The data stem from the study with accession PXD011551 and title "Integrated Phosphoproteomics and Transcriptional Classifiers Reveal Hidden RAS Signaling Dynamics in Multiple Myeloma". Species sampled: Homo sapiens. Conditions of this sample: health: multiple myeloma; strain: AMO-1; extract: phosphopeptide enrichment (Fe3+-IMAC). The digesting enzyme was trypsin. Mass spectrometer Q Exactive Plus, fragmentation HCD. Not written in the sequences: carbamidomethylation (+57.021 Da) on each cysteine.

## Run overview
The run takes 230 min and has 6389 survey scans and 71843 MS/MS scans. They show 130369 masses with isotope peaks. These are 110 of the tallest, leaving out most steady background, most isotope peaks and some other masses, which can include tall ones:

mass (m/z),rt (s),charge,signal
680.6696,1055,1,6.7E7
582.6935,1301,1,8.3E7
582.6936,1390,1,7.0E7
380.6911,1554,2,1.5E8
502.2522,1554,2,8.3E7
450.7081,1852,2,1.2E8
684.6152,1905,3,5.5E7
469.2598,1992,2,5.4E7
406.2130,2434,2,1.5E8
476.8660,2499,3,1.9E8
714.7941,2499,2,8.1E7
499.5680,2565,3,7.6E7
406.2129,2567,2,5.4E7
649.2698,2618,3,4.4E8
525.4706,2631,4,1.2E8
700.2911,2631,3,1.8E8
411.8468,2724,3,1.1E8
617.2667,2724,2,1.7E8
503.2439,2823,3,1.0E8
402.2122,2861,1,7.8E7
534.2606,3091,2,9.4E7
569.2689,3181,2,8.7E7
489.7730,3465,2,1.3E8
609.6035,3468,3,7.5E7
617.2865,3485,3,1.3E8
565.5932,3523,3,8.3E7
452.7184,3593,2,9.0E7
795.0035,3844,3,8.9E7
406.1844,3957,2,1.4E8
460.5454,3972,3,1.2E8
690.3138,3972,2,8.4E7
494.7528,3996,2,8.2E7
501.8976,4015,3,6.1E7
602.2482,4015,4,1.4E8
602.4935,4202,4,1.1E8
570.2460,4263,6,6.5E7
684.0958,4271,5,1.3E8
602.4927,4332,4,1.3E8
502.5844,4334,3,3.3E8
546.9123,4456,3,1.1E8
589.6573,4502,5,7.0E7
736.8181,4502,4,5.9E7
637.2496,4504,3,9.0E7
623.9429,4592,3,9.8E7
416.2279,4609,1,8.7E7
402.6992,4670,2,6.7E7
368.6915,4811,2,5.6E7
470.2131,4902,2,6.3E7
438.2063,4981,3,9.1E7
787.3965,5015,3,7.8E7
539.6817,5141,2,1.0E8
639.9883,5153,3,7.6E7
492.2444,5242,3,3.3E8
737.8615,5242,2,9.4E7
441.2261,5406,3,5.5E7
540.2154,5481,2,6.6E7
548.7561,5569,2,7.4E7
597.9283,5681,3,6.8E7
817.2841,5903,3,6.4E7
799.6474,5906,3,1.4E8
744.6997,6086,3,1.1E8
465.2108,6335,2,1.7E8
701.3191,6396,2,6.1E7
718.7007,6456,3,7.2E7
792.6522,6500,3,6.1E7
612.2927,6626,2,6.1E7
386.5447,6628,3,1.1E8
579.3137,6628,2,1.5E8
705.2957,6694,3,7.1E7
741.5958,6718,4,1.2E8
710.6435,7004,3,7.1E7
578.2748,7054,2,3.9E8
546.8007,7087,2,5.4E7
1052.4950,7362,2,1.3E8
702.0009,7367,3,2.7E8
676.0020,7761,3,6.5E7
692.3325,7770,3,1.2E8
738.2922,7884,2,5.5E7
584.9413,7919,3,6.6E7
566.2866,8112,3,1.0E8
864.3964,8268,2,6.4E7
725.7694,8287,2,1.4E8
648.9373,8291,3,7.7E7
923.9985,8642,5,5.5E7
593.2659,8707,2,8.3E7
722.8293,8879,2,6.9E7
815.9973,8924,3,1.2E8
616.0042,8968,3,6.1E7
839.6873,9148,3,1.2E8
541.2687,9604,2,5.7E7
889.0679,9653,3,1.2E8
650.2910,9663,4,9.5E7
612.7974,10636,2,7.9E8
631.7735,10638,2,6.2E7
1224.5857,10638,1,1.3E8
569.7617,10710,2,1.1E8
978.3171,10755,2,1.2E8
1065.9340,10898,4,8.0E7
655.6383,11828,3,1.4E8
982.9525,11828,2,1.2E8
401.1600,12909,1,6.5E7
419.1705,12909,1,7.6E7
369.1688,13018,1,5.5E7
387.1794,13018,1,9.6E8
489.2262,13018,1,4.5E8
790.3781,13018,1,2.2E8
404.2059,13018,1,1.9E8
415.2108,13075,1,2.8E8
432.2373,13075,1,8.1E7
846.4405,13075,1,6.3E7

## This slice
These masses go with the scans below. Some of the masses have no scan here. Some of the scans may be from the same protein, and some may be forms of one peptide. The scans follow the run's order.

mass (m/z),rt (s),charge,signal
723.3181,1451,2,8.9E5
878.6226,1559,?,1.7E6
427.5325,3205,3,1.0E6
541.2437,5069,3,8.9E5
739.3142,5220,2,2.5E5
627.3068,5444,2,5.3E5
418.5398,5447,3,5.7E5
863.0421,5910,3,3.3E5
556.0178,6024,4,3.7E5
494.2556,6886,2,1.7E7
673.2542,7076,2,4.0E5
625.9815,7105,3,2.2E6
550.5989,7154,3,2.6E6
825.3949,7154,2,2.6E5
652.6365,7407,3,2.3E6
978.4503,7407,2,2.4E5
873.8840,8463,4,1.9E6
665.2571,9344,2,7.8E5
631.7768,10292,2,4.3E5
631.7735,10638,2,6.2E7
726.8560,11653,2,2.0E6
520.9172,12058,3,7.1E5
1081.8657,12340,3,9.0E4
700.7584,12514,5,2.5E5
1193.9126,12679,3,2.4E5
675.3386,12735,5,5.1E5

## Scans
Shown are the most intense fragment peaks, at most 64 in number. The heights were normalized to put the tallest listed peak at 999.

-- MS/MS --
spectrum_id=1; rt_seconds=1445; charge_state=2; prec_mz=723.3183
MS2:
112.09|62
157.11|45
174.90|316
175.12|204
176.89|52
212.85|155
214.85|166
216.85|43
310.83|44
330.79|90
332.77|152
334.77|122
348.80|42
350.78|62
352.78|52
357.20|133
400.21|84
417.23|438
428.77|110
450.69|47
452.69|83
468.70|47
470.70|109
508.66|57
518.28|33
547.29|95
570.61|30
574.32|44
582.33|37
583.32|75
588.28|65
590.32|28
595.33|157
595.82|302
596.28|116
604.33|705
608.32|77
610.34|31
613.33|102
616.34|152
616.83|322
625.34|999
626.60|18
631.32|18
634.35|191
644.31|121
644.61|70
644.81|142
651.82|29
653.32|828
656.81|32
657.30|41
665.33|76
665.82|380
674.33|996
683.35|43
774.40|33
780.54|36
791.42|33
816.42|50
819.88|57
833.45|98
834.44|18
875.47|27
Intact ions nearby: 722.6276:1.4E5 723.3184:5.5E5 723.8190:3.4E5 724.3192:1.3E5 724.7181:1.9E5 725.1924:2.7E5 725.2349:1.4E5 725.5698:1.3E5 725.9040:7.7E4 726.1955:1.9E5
Rank 1: RPASNVS(ph)AS(ph)IQR (probable, 90%)
From: Laminin subunit alpha-4 (LAMA4, Q16363)
Annotation: 625.34 [b6], 674.33 [precursor-H3PO4++], 175.12 [y1], 596.28 [y11-H3PO4++], 608.32 [b6-NH3], 112.09 [R-NH3 immonium], 157.11 [y1-H2O]

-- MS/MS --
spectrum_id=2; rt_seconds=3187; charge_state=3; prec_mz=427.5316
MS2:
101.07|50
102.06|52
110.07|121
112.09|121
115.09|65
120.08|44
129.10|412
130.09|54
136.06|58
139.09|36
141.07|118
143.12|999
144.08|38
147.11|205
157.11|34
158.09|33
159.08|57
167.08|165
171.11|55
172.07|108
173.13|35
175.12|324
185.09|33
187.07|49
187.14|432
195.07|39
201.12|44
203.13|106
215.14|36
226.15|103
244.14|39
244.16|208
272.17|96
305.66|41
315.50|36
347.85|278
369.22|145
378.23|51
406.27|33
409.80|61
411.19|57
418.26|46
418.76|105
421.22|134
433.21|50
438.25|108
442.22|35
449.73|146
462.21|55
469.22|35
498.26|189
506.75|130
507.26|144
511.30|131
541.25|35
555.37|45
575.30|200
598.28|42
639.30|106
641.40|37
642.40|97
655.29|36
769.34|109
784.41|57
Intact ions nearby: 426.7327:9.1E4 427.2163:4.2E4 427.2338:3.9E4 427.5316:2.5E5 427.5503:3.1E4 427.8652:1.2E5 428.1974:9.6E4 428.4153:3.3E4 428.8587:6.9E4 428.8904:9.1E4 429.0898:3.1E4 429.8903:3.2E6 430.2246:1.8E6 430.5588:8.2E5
Rank 1: unidentified

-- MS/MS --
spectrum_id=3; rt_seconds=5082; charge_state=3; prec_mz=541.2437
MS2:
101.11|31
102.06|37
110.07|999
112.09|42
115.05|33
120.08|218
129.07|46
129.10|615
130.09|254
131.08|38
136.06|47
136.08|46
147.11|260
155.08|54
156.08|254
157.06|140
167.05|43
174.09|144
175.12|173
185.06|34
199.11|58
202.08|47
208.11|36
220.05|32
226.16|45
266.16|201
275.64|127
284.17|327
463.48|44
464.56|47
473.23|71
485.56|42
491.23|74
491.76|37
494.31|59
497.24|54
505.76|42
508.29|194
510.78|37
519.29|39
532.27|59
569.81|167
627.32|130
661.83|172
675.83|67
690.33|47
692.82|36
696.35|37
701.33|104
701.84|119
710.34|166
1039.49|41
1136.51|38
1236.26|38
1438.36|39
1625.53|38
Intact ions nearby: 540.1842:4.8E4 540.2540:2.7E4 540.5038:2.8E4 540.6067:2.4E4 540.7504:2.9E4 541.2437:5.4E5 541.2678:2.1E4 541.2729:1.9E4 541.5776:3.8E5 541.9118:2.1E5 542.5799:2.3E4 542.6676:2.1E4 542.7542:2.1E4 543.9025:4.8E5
Rank 1: NSS(ph)DTCLRNPLHK (confident, 99%)
From: TBC1 domain family member 22B (TBC1D22B, Q9NU19)
Annotation: 110.07 [H immonium], 129.10 [y1-H2O], 284.17 [y2], 147.11 [y1], 130.09 [y1-NH3], 266.16 [y2-H2O], 661.83 [y11-H3PO4++], 569.81 [y9++], 174.09 [a2], 627.32 [y10++], 494.31 [y4], 202.08 [b2], 112.09 [R-NH3 immonium], 519.29 [y8++], 510.78 [y8-NH3++], 185.06 [b2-NH3], 101.11 [K immonium]

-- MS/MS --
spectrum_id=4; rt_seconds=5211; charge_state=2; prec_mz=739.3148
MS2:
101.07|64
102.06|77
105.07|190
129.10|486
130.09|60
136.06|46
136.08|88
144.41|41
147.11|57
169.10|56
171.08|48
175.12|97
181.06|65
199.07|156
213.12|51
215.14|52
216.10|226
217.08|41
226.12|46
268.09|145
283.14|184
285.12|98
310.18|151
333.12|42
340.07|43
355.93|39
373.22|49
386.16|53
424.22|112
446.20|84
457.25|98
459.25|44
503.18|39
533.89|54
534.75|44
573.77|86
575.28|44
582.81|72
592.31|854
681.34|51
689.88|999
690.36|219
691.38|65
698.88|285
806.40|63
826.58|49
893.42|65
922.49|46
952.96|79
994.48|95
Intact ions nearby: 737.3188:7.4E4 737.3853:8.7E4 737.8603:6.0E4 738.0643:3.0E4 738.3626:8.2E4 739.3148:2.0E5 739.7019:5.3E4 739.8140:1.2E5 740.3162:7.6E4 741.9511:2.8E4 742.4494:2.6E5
Rank 1: SQS(ph)TTSDVPANYK (probable, 85%); SQST(ph)TSDVPANYK (unlikely, 15%)
Same sequence; the site is what is uncertain.
From: TBC1 domain family member 22B (TBC1D22B, Q9NU19)
Annotation under the best match: 592.31 [y5], 129.10 [y1-H2O], 216.10 [b2], 283.14 [int PAN], 199.07 [b2-NH3], 310.18 [y2], 424.22 [y3], 285.12 [b3-H3PO4], 994.48 [y9], 136.08 [Y immonium], 446.20 [int PANY], 691.38 [y6], 101.07 [Q immonium], 806.40 [y7], 130.09 [y1-NH3], 147.11 [y1], 386.16 [b4-H3PO4], 575.28 [y5-NH3]

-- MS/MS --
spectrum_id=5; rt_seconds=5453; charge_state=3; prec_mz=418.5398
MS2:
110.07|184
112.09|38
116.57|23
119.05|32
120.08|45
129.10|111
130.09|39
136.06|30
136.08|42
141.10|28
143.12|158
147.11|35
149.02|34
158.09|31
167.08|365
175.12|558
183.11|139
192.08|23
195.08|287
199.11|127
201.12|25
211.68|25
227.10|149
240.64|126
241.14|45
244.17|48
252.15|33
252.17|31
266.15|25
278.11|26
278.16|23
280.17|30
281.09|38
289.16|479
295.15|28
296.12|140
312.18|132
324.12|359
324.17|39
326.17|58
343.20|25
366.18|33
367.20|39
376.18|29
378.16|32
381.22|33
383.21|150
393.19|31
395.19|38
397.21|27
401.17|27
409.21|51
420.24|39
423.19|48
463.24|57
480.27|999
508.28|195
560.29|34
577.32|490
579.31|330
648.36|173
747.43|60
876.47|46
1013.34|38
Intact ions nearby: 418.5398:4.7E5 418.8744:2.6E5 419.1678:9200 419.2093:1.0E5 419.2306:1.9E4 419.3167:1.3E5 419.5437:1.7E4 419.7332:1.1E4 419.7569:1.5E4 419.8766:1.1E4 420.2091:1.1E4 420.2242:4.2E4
Rank 1: LS(ph)PEVAPPAHR (confident, 99%)
From: Smad nuclear-interacting protein 1 (SNIP1, Q8TAD8)
Annotation: 480.27 [y4], 175.12 [y1], 577.32 [y5], 289.16 [y5++], 579.31 [b6-H3PO4], 508.28 [b5-H3PO4], 110.07 [H immonium], 648.36 [y6], 383.21 [y3], 227.10 [int PE], 183.11 [b2-H3PO4], 312.18 [y2], 199.11 [int PE-CO], 240.64 [y4++], 747.43 [y7], 326.17 [int PEV], 463.24 [y4-NH3], 409.21 [b4-H3PO4], 876.47 [y8], 281.09 [b2], 112.09 [R-NH3 immonium], 560.29 [y5-NH3], 366.18 [y3-NH3], 158.09 [y1-NH3], 280.17 [b3-H3PO4], 295.15 [y2-NH3], 397.21 [int PEVA], 266.15 [int APP]

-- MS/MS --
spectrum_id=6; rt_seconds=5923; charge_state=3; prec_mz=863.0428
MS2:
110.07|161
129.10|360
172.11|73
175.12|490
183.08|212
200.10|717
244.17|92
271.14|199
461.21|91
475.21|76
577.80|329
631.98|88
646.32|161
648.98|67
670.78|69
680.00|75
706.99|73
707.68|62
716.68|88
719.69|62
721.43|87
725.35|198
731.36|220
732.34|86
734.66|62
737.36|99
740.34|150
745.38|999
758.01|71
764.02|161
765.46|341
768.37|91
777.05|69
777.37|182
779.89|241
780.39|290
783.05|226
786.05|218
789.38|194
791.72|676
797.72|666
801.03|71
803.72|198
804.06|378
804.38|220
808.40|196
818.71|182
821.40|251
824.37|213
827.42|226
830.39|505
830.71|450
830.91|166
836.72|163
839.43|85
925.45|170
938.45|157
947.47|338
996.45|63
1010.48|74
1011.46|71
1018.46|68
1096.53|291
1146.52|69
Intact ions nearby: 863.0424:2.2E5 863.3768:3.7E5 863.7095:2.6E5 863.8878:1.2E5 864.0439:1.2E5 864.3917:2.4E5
Rank 1: AQATGS(ph)PHTS(ph)PTHGGGRPMPMPVR (likely, 80%); AQAT(ph)GSPHTS(ph)PTHGGGRPMPMPVR (unlikely, 10%)
Same sequence; the site is what is uncertain.
From: Dystrobrevin beta (DTNB, O60941)
Annotation under the best match: 745.38 [y14++], 200.10 [b2], 830.39 [precursor-H3PO4+++], 175.12 [y1], 947.47 [y18-H3PO4++], 577.80 [y11++], 780.39 [y15-H3PO4++ iso1], 779.89 [y15-H3PO4++], 827.42 [y7], 183.08 [b2-NH3], 271.14 [b3], 110.07 [H immonium], 646.32 [y12++], 732.34 [b8-H3PO4], 172.11 [a2], 996.45 [y18++]

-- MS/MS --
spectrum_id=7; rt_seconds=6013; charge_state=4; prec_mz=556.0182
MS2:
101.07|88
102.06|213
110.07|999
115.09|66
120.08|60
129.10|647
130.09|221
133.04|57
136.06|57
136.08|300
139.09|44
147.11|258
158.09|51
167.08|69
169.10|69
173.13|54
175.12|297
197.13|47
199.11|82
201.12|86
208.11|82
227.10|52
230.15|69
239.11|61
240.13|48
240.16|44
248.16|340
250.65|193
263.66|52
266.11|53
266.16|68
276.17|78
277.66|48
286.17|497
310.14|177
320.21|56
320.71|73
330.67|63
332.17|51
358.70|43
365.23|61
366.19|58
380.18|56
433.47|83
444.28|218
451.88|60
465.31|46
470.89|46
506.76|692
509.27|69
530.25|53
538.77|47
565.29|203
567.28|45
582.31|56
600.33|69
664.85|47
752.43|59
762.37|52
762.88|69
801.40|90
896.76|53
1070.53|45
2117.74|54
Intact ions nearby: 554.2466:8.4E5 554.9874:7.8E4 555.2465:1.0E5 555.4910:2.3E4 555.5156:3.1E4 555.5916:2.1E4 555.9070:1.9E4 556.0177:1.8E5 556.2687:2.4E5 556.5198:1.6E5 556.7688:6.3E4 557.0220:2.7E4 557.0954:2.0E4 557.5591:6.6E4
Rank 1: HKVYACEVTHQGLSS(ph)PVTK (likely, 75%); HKVYACEVTHQGLS(ph)SPVTK (unlikely, 25%)
Same sequence; the site is what is uncertain.
From: Immunoglobulin kappa constant (IGKC, P01834) (or a close relative)
Annotation under the best match: 110.07 [H immonium], 129.10 [y1-H2O], 248.16 [y2], 136.08 [Y immonium], 147.11 [y1], 130.09 [y1-NH3], 444.28 [y4], 102.06 [E immonium], 101.07 [Q immonium], 762.88 [y14-H3PO4++], 600.33 [y6-H3PO4], 230.15 [y2-H2O], 266.16 [b2], 365.23 [b3], 451.88 [b11+++], 133.04 [C(cam) immonium], 380.18 [b6++], 762.37 [b13++], 470.89 [b12+++]

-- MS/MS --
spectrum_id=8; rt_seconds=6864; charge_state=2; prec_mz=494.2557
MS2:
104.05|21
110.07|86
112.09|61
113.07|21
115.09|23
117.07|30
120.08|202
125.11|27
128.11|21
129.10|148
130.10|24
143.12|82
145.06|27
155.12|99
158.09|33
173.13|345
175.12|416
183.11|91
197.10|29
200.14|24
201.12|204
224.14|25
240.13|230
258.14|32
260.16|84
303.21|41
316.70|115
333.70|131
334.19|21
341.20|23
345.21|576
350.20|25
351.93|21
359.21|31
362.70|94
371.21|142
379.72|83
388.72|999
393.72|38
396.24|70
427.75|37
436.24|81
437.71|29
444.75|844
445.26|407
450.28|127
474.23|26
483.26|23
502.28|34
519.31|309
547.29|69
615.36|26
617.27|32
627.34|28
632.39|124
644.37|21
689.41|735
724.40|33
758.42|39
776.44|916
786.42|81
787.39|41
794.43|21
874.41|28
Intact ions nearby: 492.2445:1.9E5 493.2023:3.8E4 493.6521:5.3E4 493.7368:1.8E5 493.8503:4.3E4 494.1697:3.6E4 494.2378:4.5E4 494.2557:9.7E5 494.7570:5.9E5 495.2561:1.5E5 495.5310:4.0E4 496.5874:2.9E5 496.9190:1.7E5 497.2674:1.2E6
Rank 1: LSGLS(ph)FKR (confident, 99%)
From: MARCKS-related protein (MARCKSL1, P49006)
Annotation: 388.72 [y7-H3PO4++], 776.44 [y7-H3PO4], 689.41 [y6-H3PO4], 345.21 [y6-H3PO4++], 175.12 [y1], 173.13 [a2], 519.31 [y4-H3PO4], 240.13 [b3-H2O], 201.12 [b2], 120.08 [F immonium], 450.28 [y3], 632.39 [y5-H3PO4], 316.70 [y5-H3PO4++], 183.11 [b2-H2O], 260.16 [y4-H3PO4++], 112.09 [R-NH3 immonium], 303.21 [y2], 787.39 [y6], 158.09 [y1-NH3], 258.14 [b3], 617.27 [y4], 117.07 [int SG-CO], 437.71 [y7++], 874.41 [y7], 145.06 [int SG]

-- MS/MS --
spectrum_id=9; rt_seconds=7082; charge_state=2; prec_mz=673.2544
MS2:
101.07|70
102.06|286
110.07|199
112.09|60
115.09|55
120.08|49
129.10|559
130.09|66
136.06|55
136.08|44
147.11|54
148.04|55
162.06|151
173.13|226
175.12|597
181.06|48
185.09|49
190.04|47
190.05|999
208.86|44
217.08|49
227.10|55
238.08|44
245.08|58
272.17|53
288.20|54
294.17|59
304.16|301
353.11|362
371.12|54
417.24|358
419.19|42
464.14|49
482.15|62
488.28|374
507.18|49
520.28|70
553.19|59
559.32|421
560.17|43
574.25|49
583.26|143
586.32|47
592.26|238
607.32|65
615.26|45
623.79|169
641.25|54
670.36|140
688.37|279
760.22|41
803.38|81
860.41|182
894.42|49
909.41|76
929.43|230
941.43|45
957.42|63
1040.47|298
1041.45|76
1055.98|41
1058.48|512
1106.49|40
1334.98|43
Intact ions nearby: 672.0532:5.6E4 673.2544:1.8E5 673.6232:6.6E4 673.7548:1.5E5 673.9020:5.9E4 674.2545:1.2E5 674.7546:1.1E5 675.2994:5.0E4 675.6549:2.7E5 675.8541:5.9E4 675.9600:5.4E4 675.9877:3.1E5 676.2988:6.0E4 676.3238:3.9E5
Rank 1: (ac)-M(ox)ES(ph)GDEAAIER (confident, 99%)
From: Ribonuclease H2 subunit C (RNASEH2C, Q8TDP1)
Annotation: 190.05 [b1], 175.12 [y1], 1058.48 [y10-H3PO4], 559.32 [y5], 488.28 [y4], 417.24 [y3], 304.16 [y2], 102.06 [E immonium], 688.37 [y6], 929.43 [y9-H3PO4], 860.41 [y8], 162.06 [a1], 670.36 [y6-H2O], 803.38 [y7], 112.09 [R-NH3 immonium], 245.08 [int DE], 217.08 [int DE-CO], 560.17 [b5-H3PO4]

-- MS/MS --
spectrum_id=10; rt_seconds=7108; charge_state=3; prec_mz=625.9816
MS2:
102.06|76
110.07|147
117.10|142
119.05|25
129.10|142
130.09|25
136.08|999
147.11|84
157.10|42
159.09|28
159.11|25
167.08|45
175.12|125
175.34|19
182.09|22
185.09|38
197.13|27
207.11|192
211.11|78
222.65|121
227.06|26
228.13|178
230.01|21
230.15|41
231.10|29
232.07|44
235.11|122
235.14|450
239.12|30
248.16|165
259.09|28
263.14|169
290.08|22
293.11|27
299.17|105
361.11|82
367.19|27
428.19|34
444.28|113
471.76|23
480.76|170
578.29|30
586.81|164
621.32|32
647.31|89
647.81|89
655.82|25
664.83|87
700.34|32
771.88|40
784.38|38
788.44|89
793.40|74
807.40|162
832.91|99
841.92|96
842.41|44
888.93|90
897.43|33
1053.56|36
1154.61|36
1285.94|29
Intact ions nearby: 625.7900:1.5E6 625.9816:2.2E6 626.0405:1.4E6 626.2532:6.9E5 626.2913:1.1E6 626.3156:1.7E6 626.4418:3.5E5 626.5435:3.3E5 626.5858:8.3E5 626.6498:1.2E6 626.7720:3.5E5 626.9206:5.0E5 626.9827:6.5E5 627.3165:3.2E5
Rank 1: VYACEVTHQGLSSPVTK (confident, 99%)
From: Immunoglobulin kappa constant (IGKC, P01834) (or a close relative)
Annotation: 136.08 [Y immonium], 235.14 [a2], 207.11 [int YA-CO], 263.14 [b2], 248.16 [y2], 807.40 [y15++], 110.07 [H immonium], 129.10 [y1-H2O], 235.11 [int YA], 444.28 [y4], 299.17 [int QGL], 888.93 [y16++], 788.44 [y8], 147.11 [y1], 361.11 [int ACE], 102.06 [E immonium], 167.08 [int SP-H2O], 232.07 [int AC], 157.10 [int SP-CO], 230.15 [y2-H2O], 771.88 [y14++], 185.09 [int SP], 1154.61 [y11], 1053.56 [y10], 239.12 [int TH], 197.13 [int PV], 130.09 [y1-NH3], 290.08 [int CE]

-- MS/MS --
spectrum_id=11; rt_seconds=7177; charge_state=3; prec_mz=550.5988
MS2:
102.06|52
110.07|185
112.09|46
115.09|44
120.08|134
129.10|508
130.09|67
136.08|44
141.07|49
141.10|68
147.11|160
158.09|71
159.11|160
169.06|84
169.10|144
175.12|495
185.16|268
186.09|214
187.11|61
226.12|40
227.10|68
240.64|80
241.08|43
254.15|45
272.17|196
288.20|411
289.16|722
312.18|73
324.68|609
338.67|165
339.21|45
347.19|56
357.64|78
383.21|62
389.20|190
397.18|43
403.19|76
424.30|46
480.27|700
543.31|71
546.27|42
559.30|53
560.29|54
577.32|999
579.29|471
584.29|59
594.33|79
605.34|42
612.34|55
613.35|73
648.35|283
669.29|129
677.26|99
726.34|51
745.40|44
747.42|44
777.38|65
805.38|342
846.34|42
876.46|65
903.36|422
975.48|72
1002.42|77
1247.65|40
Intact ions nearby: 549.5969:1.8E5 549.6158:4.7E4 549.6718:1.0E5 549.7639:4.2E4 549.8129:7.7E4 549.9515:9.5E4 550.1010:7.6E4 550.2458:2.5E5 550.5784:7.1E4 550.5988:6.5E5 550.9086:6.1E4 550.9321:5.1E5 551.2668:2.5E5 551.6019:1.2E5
Against scan 5, this peptide measures about 396.18 Da heavier. Recurring here: that scan's y3, y4, y4++, y5, y5++, y6, y7 and y8. Moved by the same mass: that scan's b2 to 677.26 (b5 here).
Rank 1: (pyro)-QERLS(ph)PEVAPPAHR (confident, 99%)
From: Smad nuclear-interacting protein 1 (SNIP1, Q8TAD8)
Annotation: 577.32 [y5], 289.16 [y5++], 480.27 [y4], 324.68 [y6++], 175.12 [y1], 579.29 [b5-H3PO4], 903.36 [b7], 805.38 [b7-H3PO4], 648.35 [y6], 110.07 [H immonium], 338.67 [b6-H3PO4++], 169.10 [int AP], 677.26 [b5], 240.64 [y4++], 1002.42 [b8], 403.19 [b7-H3PO4++], 312.18 [y2], 975.48 [b9-H3PO4], 158.09 [y1-NH3], 227.10 [int PE], 141.10 [int AP-CO], 876.46 [y8], 383.21 [y3], 560.29 [y5-NH3], 102.06 [E immonium], 112.09 [R-NH3 immonium], 747.42 [y7], 397.18 [b3], 241.08 [b2]

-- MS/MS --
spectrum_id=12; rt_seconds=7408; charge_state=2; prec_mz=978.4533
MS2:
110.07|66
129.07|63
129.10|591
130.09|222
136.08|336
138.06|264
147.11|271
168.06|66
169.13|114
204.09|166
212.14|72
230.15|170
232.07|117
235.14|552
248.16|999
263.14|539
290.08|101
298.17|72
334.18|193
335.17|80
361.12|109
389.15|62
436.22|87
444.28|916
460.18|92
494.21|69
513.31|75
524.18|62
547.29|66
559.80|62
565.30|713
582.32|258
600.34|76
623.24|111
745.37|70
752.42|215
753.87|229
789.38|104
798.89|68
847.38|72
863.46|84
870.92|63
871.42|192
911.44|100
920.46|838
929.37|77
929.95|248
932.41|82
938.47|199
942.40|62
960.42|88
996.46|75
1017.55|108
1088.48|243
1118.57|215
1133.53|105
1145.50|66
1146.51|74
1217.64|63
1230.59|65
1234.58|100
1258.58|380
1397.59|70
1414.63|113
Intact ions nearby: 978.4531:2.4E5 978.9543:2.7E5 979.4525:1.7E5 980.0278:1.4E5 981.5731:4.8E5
Compared with scan 10, this peptide measures about 79.97 Da heavier. Recurring here: that scan's b2, y1, y2 and y4. Shifted by that mass, divided by the ion's charge: that scan's y10 to 1133.53, y11 to 1234.58, y15++ to 847.38.
Rank 1: VYACEVTHQGLSS(ph)PVTK (probable, 95%)
From: Immunoglobulin kappa constant (IGKC, P01834) (or a close relative)
Annotation: 248.16 [y2], 444.28 [y4], 129.10 [y1-H2O], 235.14 [a2], 263.14 [b2], 1258.58 [b11], 136.08 [Y immonium], 147.11 [y1], 1088.48 [b9], 130.09 [y1-NH3], 334.18 [b3], 230.15 [y2-H2O], 232.07 [int AC], 1414.63 [b13-H3PO4], 623.24 [b5], 361.12 [int ACE], 1133.53 [y10], 290.08 [int CE], 1234.58 [y11], 460.18 [int ACEV], 960.42 [b8], 600.34 [y6-H3PO4], 513.31 [y5-H3PO4], 1146.51 [b10 iso1], 298.17 [int PVT], 847.38 [y15++], 494.21 [b4], 1145.50 [b10], 110.07 [H immonium], 1230.59 [a11], 942.40 [b8-H2O], 389.15 [int CEV], 524.18 [int YACE]

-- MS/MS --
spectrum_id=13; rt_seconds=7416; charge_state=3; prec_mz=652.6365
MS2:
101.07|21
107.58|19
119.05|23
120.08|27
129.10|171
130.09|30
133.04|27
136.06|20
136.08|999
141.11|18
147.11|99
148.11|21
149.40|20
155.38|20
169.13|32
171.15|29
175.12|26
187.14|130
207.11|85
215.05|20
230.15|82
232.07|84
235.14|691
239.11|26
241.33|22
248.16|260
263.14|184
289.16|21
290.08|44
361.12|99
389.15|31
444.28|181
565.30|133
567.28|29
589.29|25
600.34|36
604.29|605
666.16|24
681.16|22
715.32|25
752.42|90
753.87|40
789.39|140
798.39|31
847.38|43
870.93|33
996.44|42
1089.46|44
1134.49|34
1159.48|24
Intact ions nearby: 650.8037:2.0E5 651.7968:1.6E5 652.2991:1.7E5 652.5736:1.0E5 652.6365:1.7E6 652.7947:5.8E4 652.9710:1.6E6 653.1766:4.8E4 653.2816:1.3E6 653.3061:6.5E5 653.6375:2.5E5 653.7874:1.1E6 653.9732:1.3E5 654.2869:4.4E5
The same neutral mass as scan 12, at another charge and at about the same time. The peaks in common include that scan's b2, y1, y2, y4 and y15++.
Rank 1: VYACEVTHQGLSS(ph)PVTK (likely, 65%); VYACEVTHQGLS(ph)SPVTK (unlikely, 25%)
Same sequence; the site is what is uncertain.
From: Immunoglobulin kappa constant (IGKC, P01834) (or a close relative)
Annotation under the best match: 136.08 [Y immonium], 235.14 [a2], 248.16 [y2], 263.14 [b2], 444.28 [y4], 129.10 [y1-H2O], 147.11 [y1], 361.12 [int ACE], 232.07 [int AC], 230.15 [y2-H2O], 290.08 [int CE], 847.38 [y15++], 600.34 [y6-H3PO4], 798.39 [y15-H3PO4++], 389.15 [int CEV], 130.09 [y1-NH3], 133.04 [C(cam) immonium], 239.11 [int TH], 101.07 [Q immonium]

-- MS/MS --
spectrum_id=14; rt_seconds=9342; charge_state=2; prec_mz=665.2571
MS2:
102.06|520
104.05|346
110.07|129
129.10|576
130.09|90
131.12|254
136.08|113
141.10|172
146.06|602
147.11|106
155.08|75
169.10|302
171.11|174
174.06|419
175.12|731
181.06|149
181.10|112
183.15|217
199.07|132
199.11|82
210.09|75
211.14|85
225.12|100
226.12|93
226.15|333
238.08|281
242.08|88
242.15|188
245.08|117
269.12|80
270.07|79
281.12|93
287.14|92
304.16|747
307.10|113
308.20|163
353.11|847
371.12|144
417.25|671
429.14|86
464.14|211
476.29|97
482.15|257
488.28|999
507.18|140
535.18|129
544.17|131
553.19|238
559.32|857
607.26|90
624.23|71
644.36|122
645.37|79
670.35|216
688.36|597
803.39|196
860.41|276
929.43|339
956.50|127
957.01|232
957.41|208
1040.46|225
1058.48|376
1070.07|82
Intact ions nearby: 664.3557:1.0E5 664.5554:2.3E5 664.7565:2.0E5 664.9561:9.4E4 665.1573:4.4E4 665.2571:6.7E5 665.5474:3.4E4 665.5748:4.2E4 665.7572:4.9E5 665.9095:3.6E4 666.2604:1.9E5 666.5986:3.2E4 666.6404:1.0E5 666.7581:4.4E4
Against scan 9, the neutral mass is about 15.99 Da lighter. Recurring here: scan 9's y1, y2, y3, y4, y5, y6, y7 and y8. Moved by the same mass: that scan's b1 to 174.06.
Rank 1: (ac)-MES(ph)GDEAAIER (confident, 99%)
From: Ribonuclease H2 subunit C (RNASEH2C, Q8TDP1)
Annotation: 488.28 [y4], 559.32 [y5], 304.16 [y2], 175.12 [y1], 417.25 [y3], 146.06 [a1], 688.36 [y6], 102.06 [E immonium], 174.06 [b1], 1058.48 [y10-H3PO4], 104.05 [M immonium], 929.43 [y9-H3PO4], 860.41 [y8], 670.35 [y6-H2O], 803.39 [y7], 544.17 [b5-H3PO4], 245.08 [int DE], 287.14 [y2-NH3], 429.14 [b4-H3PO4]

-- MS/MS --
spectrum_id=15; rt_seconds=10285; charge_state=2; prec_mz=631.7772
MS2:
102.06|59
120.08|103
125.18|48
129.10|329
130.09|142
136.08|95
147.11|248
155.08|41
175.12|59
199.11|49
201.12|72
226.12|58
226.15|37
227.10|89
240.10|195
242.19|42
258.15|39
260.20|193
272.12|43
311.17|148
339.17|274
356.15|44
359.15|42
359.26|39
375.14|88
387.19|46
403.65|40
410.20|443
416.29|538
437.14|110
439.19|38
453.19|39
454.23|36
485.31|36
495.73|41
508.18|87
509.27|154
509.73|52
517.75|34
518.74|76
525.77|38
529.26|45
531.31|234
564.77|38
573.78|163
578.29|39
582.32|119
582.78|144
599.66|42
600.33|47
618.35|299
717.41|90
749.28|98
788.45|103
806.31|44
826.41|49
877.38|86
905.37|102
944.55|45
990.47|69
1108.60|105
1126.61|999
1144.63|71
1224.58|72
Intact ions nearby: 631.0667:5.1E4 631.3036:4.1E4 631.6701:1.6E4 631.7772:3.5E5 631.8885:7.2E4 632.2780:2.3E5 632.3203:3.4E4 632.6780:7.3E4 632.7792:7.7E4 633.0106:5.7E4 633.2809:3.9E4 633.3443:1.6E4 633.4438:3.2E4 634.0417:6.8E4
Rank 1: AS(ph)GVAVS(ph)DGVIK (confident, 99%)
From: Cofilin-1 (CFL1, P23528)
Annotation: 416.29 [y4], 129.10 [y1-H2O], 147.11 [y1], 531.31 [y5], 260.20 [y2], 582.78 [precursor-H3PO4++], 130.09 [y1-NH3], 905.37 [b10-H3PO4], 749.28 [b8-H3PO4], 600.33 [y6-H3PO4], 806.31 [b9-H3PO4], 272.12 [int DGV], 242.19 [y2-H2O], 359.26 [y3]

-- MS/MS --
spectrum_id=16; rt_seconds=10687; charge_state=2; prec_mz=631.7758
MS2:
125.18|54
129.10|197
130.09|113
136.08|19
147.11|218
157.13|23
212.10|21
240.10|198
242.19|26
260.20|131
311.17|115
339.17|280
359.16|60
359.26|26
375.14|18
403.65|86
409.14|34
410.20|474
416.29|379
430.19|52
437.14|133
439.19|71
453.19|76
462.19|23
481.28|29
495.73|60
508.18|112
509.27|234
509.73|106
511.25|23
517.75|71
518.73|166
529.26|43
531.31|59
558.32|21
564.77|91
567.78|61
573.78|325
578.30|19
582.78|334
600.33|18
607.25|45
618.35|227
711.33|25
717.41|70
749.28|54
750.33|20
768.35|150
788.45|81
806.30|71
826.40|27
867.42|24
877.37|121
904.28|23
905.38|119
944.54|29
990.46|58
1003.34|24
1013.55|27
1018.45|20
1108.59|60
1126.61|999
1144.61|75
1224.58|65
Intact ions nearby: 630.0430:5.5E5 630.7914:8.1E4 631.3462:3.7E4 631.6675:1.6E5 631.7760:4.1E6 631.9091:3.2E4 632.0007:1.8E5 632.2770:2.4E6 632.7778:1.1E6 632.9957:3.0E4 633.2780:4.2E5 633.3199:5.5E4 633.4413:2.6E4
The same precursor as scan 15, but 7 min later. The peaks in common include that scan's y1, y2, y3, y4 and y5.
Rank 1: AS(ph)GVAVS(ph)DGVIK (confident, 99%)
From: Cofilin-1 (CFL1, P23528)
Annotation: 416.29 [y4], 582.78 [precursor-H3PO4++], 147.11 [y1], 129.10 [y1-H2O], 260.20 [y2], 905.38 [b10-H3PO4], 130.09 [y1-NH3], 806.30 [b9-H3PO4], 531.31 [y5], 749.28 [b8-H3PO4], 359.26 [y3], 242.19 [y2-H2O], 1003.34 [b10], 904.28 [b9], 1018.45 [b11-H3PO4], 600.33 [y6-H3PO4]

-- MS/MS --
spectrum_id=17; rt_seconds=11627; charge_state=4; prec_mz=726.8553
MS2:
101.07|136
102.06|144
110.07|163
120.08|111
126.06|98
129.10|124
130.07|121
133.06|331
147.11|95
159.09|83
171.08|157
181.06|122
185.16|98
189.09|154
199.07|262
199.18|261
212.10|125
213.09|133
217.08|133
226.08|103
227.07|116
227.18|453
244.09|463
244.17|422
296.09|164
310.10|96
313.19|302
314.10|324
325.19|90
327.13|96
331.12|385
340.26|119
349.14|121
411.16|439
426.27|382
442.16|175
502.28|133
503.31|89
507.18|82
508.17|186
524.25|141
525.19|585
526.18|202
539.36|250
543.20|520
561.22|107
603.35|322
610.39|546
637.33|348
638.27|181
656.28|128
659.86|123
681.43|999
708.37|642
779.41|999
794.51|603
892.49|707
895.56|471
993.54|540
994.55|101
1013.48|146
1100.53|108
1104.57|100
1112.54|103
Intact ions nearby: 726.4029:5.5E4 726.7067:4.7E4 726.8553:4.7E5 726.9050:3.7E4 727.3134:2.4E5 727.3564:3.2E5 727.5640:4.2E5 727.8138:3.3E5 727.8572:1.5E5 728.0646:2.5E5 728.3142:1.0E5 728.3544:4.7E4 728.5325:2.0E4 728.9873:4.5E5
Rank 1: no confident match

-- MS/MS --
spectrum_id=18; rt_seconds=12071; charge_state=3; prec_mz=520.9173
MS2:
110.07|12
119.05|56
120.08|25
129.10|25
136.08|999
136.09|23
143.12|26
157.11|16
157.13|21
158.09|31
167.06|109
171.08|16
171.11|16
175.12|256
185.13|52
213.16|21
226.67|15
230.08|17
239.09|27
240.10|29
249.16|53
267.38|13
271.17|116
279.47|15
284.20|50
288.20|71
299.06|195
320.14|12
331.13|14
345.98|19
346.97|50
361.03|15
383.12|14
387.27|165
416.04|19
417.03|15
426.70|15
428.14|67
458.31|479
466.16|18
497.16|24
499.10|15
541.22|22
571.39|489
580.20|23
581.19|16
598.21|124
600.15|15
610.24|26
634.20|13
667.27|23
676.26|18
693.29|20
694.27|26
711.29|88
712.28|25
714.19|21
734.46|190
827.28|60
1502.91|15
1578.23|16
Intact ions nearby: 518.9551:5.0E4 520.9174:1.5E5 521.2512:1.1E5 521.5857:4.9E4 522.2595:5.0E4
Rank 1: TS(ph)SEDNLYLAVLR (possible, 55%); TSS(ph)EDNLYLAVLR (unlikely, 25%); T(ph)SSEDNLYLAVLR (unlikely, 20%)
Same sequence; the site is what is uncertain.
From: Isoform 4 of Plectin (PLEC, Q15149-4)
Annotation under the best match: 136.08 [Y immonium], 571.39 [y5], 458.31 [y4], 175.12 [y1], 734.46 [y6], 387.27 [y3], 271.17 [y2-NH3], 288.20 [y2], 827.28 [b7], 185.13 [int LA], 284.20 [int LAV], 158.09 [y1-NH3], 143.12 [int AV-CO], 157.13 [int LA-CO], 213.16 [int VL], 714.19 [b6], 230.08 [int DN], 171.08 [b2-H3PO4], 157.11 [y1-H2O], 171.11 [int AV], 499.10 [int S(ph)SED], 600.15 [b5]

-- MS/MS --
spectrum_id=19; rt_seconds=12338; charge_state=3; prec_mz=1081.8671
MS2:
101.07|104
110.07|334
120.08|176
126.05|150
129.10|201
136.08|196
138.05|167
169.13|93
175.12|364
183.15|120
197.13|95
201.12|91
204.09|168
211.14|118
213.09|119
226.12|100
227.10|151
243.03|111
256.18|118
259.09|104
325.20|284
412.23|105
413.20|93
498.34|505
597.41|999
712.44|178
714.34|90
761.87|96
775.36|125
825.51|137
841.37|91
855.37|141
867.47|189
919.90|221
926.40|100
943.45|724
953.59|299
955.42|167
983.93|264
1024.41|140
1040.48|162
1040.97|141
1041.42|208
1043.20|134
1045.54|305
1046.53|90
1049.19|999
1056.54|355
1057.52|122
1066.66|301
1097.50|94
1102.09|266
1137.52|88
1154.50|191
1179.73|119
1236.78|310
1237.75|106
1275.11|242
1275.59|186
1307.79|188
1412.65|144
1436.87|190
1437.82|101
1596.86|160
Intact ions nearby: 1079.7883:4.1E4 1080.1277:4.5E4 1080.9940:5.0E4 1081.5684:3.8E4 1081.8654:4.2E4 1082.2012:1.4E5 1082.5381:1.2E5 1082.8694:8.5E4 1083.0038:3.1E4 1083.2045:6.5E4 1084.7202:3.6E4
Rank 1: RVS(ph)SSSELDLPSGDHCEAGLLQLDVPLLR (possible, 45%); RVSS(ph)SSELDLPSGDHCEAGLLQLDVPLLR (unlikely, 20%); RVSSSS(ph)ELDLPSGDHCEAGLLQLDVPLLR (unlikely, 20%); RVSSS(ph)SELDLPSGDHCEAGLLQLDVPLLR (unlikely, 15%)
Same sequence; the site is what is uncertain.
From: Unconventional myosin-XVIIIa (MYO18A, Q92614)
Annotation under the best match: 597.41 [y5], 1049.19 [precursor-H3PO4+++], 943.45 [b9-H3PO4], 498.34 [y4], 175.12 [y1], 1056.54 [b10-H3PO4], 110.07 [H immonium], 1236.78 [y11], 1045.54 [y19++], 1066.66 [y9], 953.59 [y8], 325.20 [b3-H3PO4], 1102.09 [y20++], 983.93 [b19-H3PO4++], 1275.11 [b24-H3PO4++], 919.90 [b17-H3PO4++], 1041.42 [b9], 1154.50 [b10], 1436.87 [y13], 867.47 [y15++], 1307.79 [y12], 712.44 [y6], 120.08 [b2-NH3++], 955.42 [b18-H3PO4++], 1040.48 [b20-H3PO4++], 1596.86 [y14], 1412.65 [b14-H3PO4], 855.37 [b16-H3PO4++], 1024.41 [b9-NH3], 825.51 [y7], 775.36 [b15-H3PO4++], 183.15 [int LP-CO], 1179.73 [y10], 211.14 [int LP], 256.18 [b2], 412.23 [b4-H3PO4], 101.07 [Q immonium], 926.40 [b8], 197.13 [int VP], 169.13 [int VP-CO], 413.20 [int DLPS]

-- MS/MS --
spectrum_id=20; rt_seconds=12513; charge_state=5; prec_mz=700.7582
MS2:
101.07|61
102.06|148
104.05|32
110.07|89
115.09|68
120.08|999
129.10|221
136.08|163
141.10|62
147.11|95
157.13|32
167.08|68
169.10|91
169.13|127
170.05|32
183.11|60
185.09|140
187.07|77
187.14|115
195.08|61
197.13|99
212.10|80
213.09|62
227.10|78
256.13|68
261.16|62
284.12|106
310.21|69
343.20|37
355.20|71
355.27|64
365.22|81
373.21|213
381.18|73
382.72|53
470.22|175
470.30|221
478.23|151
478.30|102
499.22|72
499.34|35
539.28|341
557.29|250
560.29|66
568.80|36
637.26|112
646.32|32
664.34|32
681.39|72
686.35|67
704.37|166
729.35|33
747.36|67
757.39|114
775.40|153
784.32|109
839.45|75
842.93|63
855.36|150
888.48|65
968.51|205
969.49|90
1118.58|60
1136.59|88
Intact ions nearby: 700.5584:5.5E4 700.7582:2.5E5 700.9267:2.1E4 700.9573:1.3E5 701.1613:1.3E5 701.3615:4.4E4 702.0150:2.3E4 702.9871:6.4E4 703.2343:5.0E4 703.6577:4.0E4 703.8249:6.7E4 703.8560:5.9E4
Rank 1: KILDPNTGEPAPVLSSPPPADVSTFLAFPS(ph)PEK isolated at M+1 (possible, 60%); KILDPNTGEPAPVLSSPPPADVST(ph)FLAFPSPEK isolated at M+1 (unlikely, 30%)
Same sequence; the site is what is uncertain.
From: Ran GTPase-activating protein 1 (RANGAP1, P46060)
Annotation under the best match: 120.08 [F immonium], 539.28 [y5-H3PO4], 129.10 [y1-H2O], 470.30 [b4], 373.21 [y3], 968.51 [b9], 470.22 [int PADVS], 478.23 [int PPPAD], 855.36 [y7], 102.06 [E immonium], 185.09 [int SP], 169.13 [b3-H2O++], 757.39 [y7-H3PO4], 637.26 [y5], 784.32 [y6], 284.12 [int GEP], 478.30 [int PAPVL], 197.13 [int PV], 147.11 [y1], 169.10 [int PA], 1136.59 [b11], 365.22 [int PAPV], 212.10 [int PN], 227.10 [int EP], 187.07 [int GE], 381.18 [int PPAD], 681.39 [b6], 499.22 [int PNTGE], 355.20 [y3-H2O], 310.21 [int PVL], 167.08 [int SP-H2O], 686.35 [y6-H3PO4], 560.29 [b11-NH3++], 355.27 [b3], 842.93 [y16-H3PO4++], 261.16 [int FL], 141.10 [int PA-CO], 213.09 [int DP], 1118.58 [b11-H2O], 382.72 [b7-H2O++], 568.80 [b11++]

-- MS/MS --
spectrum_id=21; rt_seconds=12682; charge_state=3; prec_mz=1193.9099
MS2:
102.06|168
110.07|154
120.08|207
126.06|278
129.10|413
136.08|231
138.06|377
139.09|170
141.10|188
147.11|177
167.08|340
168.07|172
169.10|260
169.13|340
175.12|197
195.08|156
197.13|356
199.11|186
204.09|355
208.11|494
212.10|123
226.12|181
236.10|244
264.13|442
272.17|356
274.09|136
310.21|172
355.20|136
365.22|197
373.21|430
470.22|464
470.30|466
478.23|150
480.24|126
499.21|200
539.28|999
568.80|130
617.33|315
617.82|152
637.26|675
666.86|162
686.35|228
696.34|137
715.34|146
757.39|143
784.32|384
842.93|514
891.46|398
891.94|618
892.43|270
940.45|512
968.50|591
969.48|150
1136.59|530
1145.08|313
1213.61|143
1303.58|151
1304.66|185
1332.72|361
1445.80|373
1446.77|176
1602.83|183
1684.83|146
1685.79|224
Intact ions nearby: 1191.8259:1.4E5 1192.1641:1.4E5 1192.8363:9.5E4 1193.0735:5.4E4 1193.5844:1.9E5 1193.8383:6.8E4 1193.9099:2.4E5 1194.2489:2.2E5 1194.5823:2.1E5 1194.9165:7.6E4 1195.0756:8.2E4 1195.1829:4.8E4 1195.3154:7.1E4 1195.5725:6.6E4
Rank 1: KILDPNTGEPAPVLSS(ph)PPPADVSTFLAFPS(ph)PEK isolated at M+1 (probable, 85%)
From: Ran GTPase-activating protein 1 (RANGAP1, P46060)
Annotation: 539.28 [y5-H3PO4], 637.26 [y5], 968.50 [b9], 1136.59 [b11], 842.93 [y16-H3PO4++], 940.45 [y17++], 470.30 [b4], 470.22 [int PADVS], 373.21 [y3], 129.10 [y1-H2O], 891.46 [y17-H3PO4++], 784.32 [y6], 1445.80 [b14], 1332.72 [b13], 197.13 [int PV], 169.13 [b3-H2O++], 617.33 [b12++], 169.10 [int PA], 686.35 [y6-H3PO4], 1685.79 [y15], 120.08 [F immonium], 499.21 [int PNTGE], 365.22 [int PAPV], 141.10 [int PA-CO], 147.11 [y1], 310.21 [int PVL], 102.06 [E immonium], 666.86 [b13++], 1303.58 [y11], 478.23 [int PPPAD], 757.39 [y7-H3PO4], 355.20 [y3-H2O], 568.80 [b11++], 480.24 [int PPADV], 212.10 [int PN]

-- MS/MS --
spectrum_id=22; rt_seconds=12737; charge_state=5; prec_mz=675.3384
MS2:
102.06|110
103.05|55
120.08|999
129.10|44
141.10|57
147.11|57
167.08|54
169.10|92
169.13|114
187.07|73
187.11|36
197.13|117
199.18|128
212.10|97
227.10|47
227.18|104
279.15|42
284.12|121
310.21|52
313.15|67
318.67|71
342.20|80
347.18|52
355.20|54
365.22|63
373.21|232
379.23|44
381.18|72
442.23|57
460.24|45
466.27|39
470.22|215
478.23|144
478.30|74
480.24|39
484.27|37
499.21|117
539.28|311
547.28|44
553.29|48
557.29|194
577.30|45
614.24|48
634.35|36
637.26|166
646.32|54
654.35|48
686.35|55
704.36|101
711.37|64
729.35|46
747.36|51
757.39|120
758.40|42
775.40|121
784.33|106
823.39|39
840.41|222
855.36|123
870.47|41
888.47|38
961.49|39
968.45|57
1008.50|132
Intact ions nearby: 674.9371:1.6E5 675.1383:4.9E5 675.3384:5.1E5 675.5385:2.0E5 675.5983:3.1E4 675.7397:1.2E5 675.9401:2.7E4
Rank 1: ILDPNTGEPAPVLSSPPPADVSTFLAFPS(ph)PEK isolated at M+2 (probable, 90%)
From: Ran GTPase-activating protein 1 (RANGAP1, P46060)
Annotation: 120.08 [F immonium], 539.28 [y5-H3PO4], 373.21 [y3], 840.41 [b8], 470.22 [int PADVS], 637.26 [y5], 478.23 [int PPPAD], 1008.50 [b10], 199.18 [a2], 855.36 [y7], 284.12 [int GEP], 757.39 [y7-H3PO4], 499.21 [int PNTGE], 197.13 [int PV], 169.13 [int PV-CO], 102.06 [E immonium], 784.33 [y6], 227.18 [b2], 212.10 [int PN], 169.10 [int PA], 342.20 [b3], 478.30 [int PAPVL], 187.07 [int GE], 381.18 [int PPAD], 313.15 [int PNT], 711.37 [b7], 365.22 [int PAPV], 442.23 [y4-H3PO4], 147.11 [y1], 141.10 [int PA-CO], 968.45 [y8], 686.35 [y6-H3PO4], 355.20 [y3-H2O], 310.21 [int PVL], 654.35 [b6], 227.10 [int EP], 577.30 [int PPPADV], 129.10 [y1-H2O], 870.47 [y8-H3PO4], 480.24 [int PPADV], 823.39 [b8-NH3], 484.27 [int PVLSS], 187.11 [y3++]

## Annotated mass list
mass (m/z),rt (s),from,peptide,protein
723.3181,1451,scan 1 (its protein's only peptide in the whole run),RPASNVS(ph)AS(ph)IQR,LAMA4 (rests on one peptide)
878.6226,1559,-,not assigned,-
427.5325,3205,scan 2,not assigned,-
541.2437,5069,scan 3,NSS(ph)DTCLRNPLHK,TBC1D22B
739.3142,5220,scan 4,SQS(ph)TTSDVPANYK (site uncertain),TBC1D22B
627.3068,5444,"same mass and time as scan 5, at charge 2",LS(ph)PEVAPPAHR,SNIP1
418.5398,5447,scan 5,LS(ph)PEVAPPAHR,SNIP1
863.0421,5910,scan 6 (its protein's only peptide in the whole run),AQATGS(ph)PHTS(ph)PTHGGGRPMPMPVR (site uncertain),DTNB (rests on one peptide)
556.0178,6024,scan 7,HKVYACEVTHQGLSS(ph)PVTK (site uncertain),IGKC (or a close relative)
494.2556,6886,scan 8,LSGLS(ph)FKR,MARCKSL1
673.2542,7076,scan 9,(ac)-M(ox)ES(ph)GDEAAIER,RNASEH2C
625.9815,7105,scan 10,VYACEVTHQGLSSPVTK,IGKC (or a close relative)
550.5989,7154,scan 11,(pyro)-QERLS(ph)PEVAPPAHR,SNIP1
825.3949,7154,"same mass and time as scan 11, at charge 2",(pyro)-QERLS(ph)PEVAPPAHR,SNIP1
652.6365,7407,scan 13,VYACEVTHQGLSS(ph)PVTK (site uncertain),IGKC (or a close relative)
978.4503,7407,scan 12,VYACEVTHQGLSS(ph)PVTK,IGKC (or a close relative)
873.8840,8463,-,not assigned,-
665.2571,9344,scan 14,(ac)-MES(ph)GDEAAIER,RNASEH2C
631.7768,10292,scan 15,AS(ph)GVAVS(ph)DGVIK,CFL1
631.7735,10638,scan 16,AS(ph)GVAVS(ph)DGVIK,CFL1
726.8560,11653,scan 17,not assigned,-
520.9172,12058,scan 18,TS(ph)SEDNLYLAVLR (site uncertain),PLEC
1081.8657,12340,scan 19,RVS(ph)SSSELDLPSGDHCEAGLLQLDVPLLR (site uncertain),MYO18A
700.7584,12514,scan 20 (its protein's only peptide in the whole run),KILDPNTGEPAPVLSSPPPADVSTFLAFPS(ph)PEK isolated at M+1 (site uncertain),RANGAP1 (rests on one peptide)
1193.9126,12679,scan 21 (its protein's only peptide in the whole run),KILDPNTGEPAPVLSS(ph)PPPADVSTFLAFPS(ph)PEK isolated at M+1,RANGAP1 (rests on one peptide)
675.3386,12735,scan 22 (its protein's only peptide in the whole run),ILDPNTGEPAPVLSSPPPADVSTFLAFPS(ph)PEK isolated at M+2,RANGAP1 (rests on one peptide)

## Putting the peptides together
- Scans 3 and 4: 2 peptides of TBC1 domain family member 22B (TBC1D22B, Q9NU19). These scans cover residues 114-126 and 139-151 of its 505 residues.
- Scans 5 and 11: 2 peptides of Smad nuclear-interacting protein 1 (SNIP1, Q8TAD8). These scans cover residues 31-44 of its 396 residues.
- Scans 7, 10, 12 and 13: 2 peptides of Immunoglobulin kappa constant (IGKC, P01834). These scans cover residues 82-100 of its 107 residues. Each could also come from a close relative.
- Scans 20, 21 and 22: 2 peptides of Ran GTPase-activating protein 1 (RANGAP1, P46060). These scans cover residues 413-445 of its 587 residues.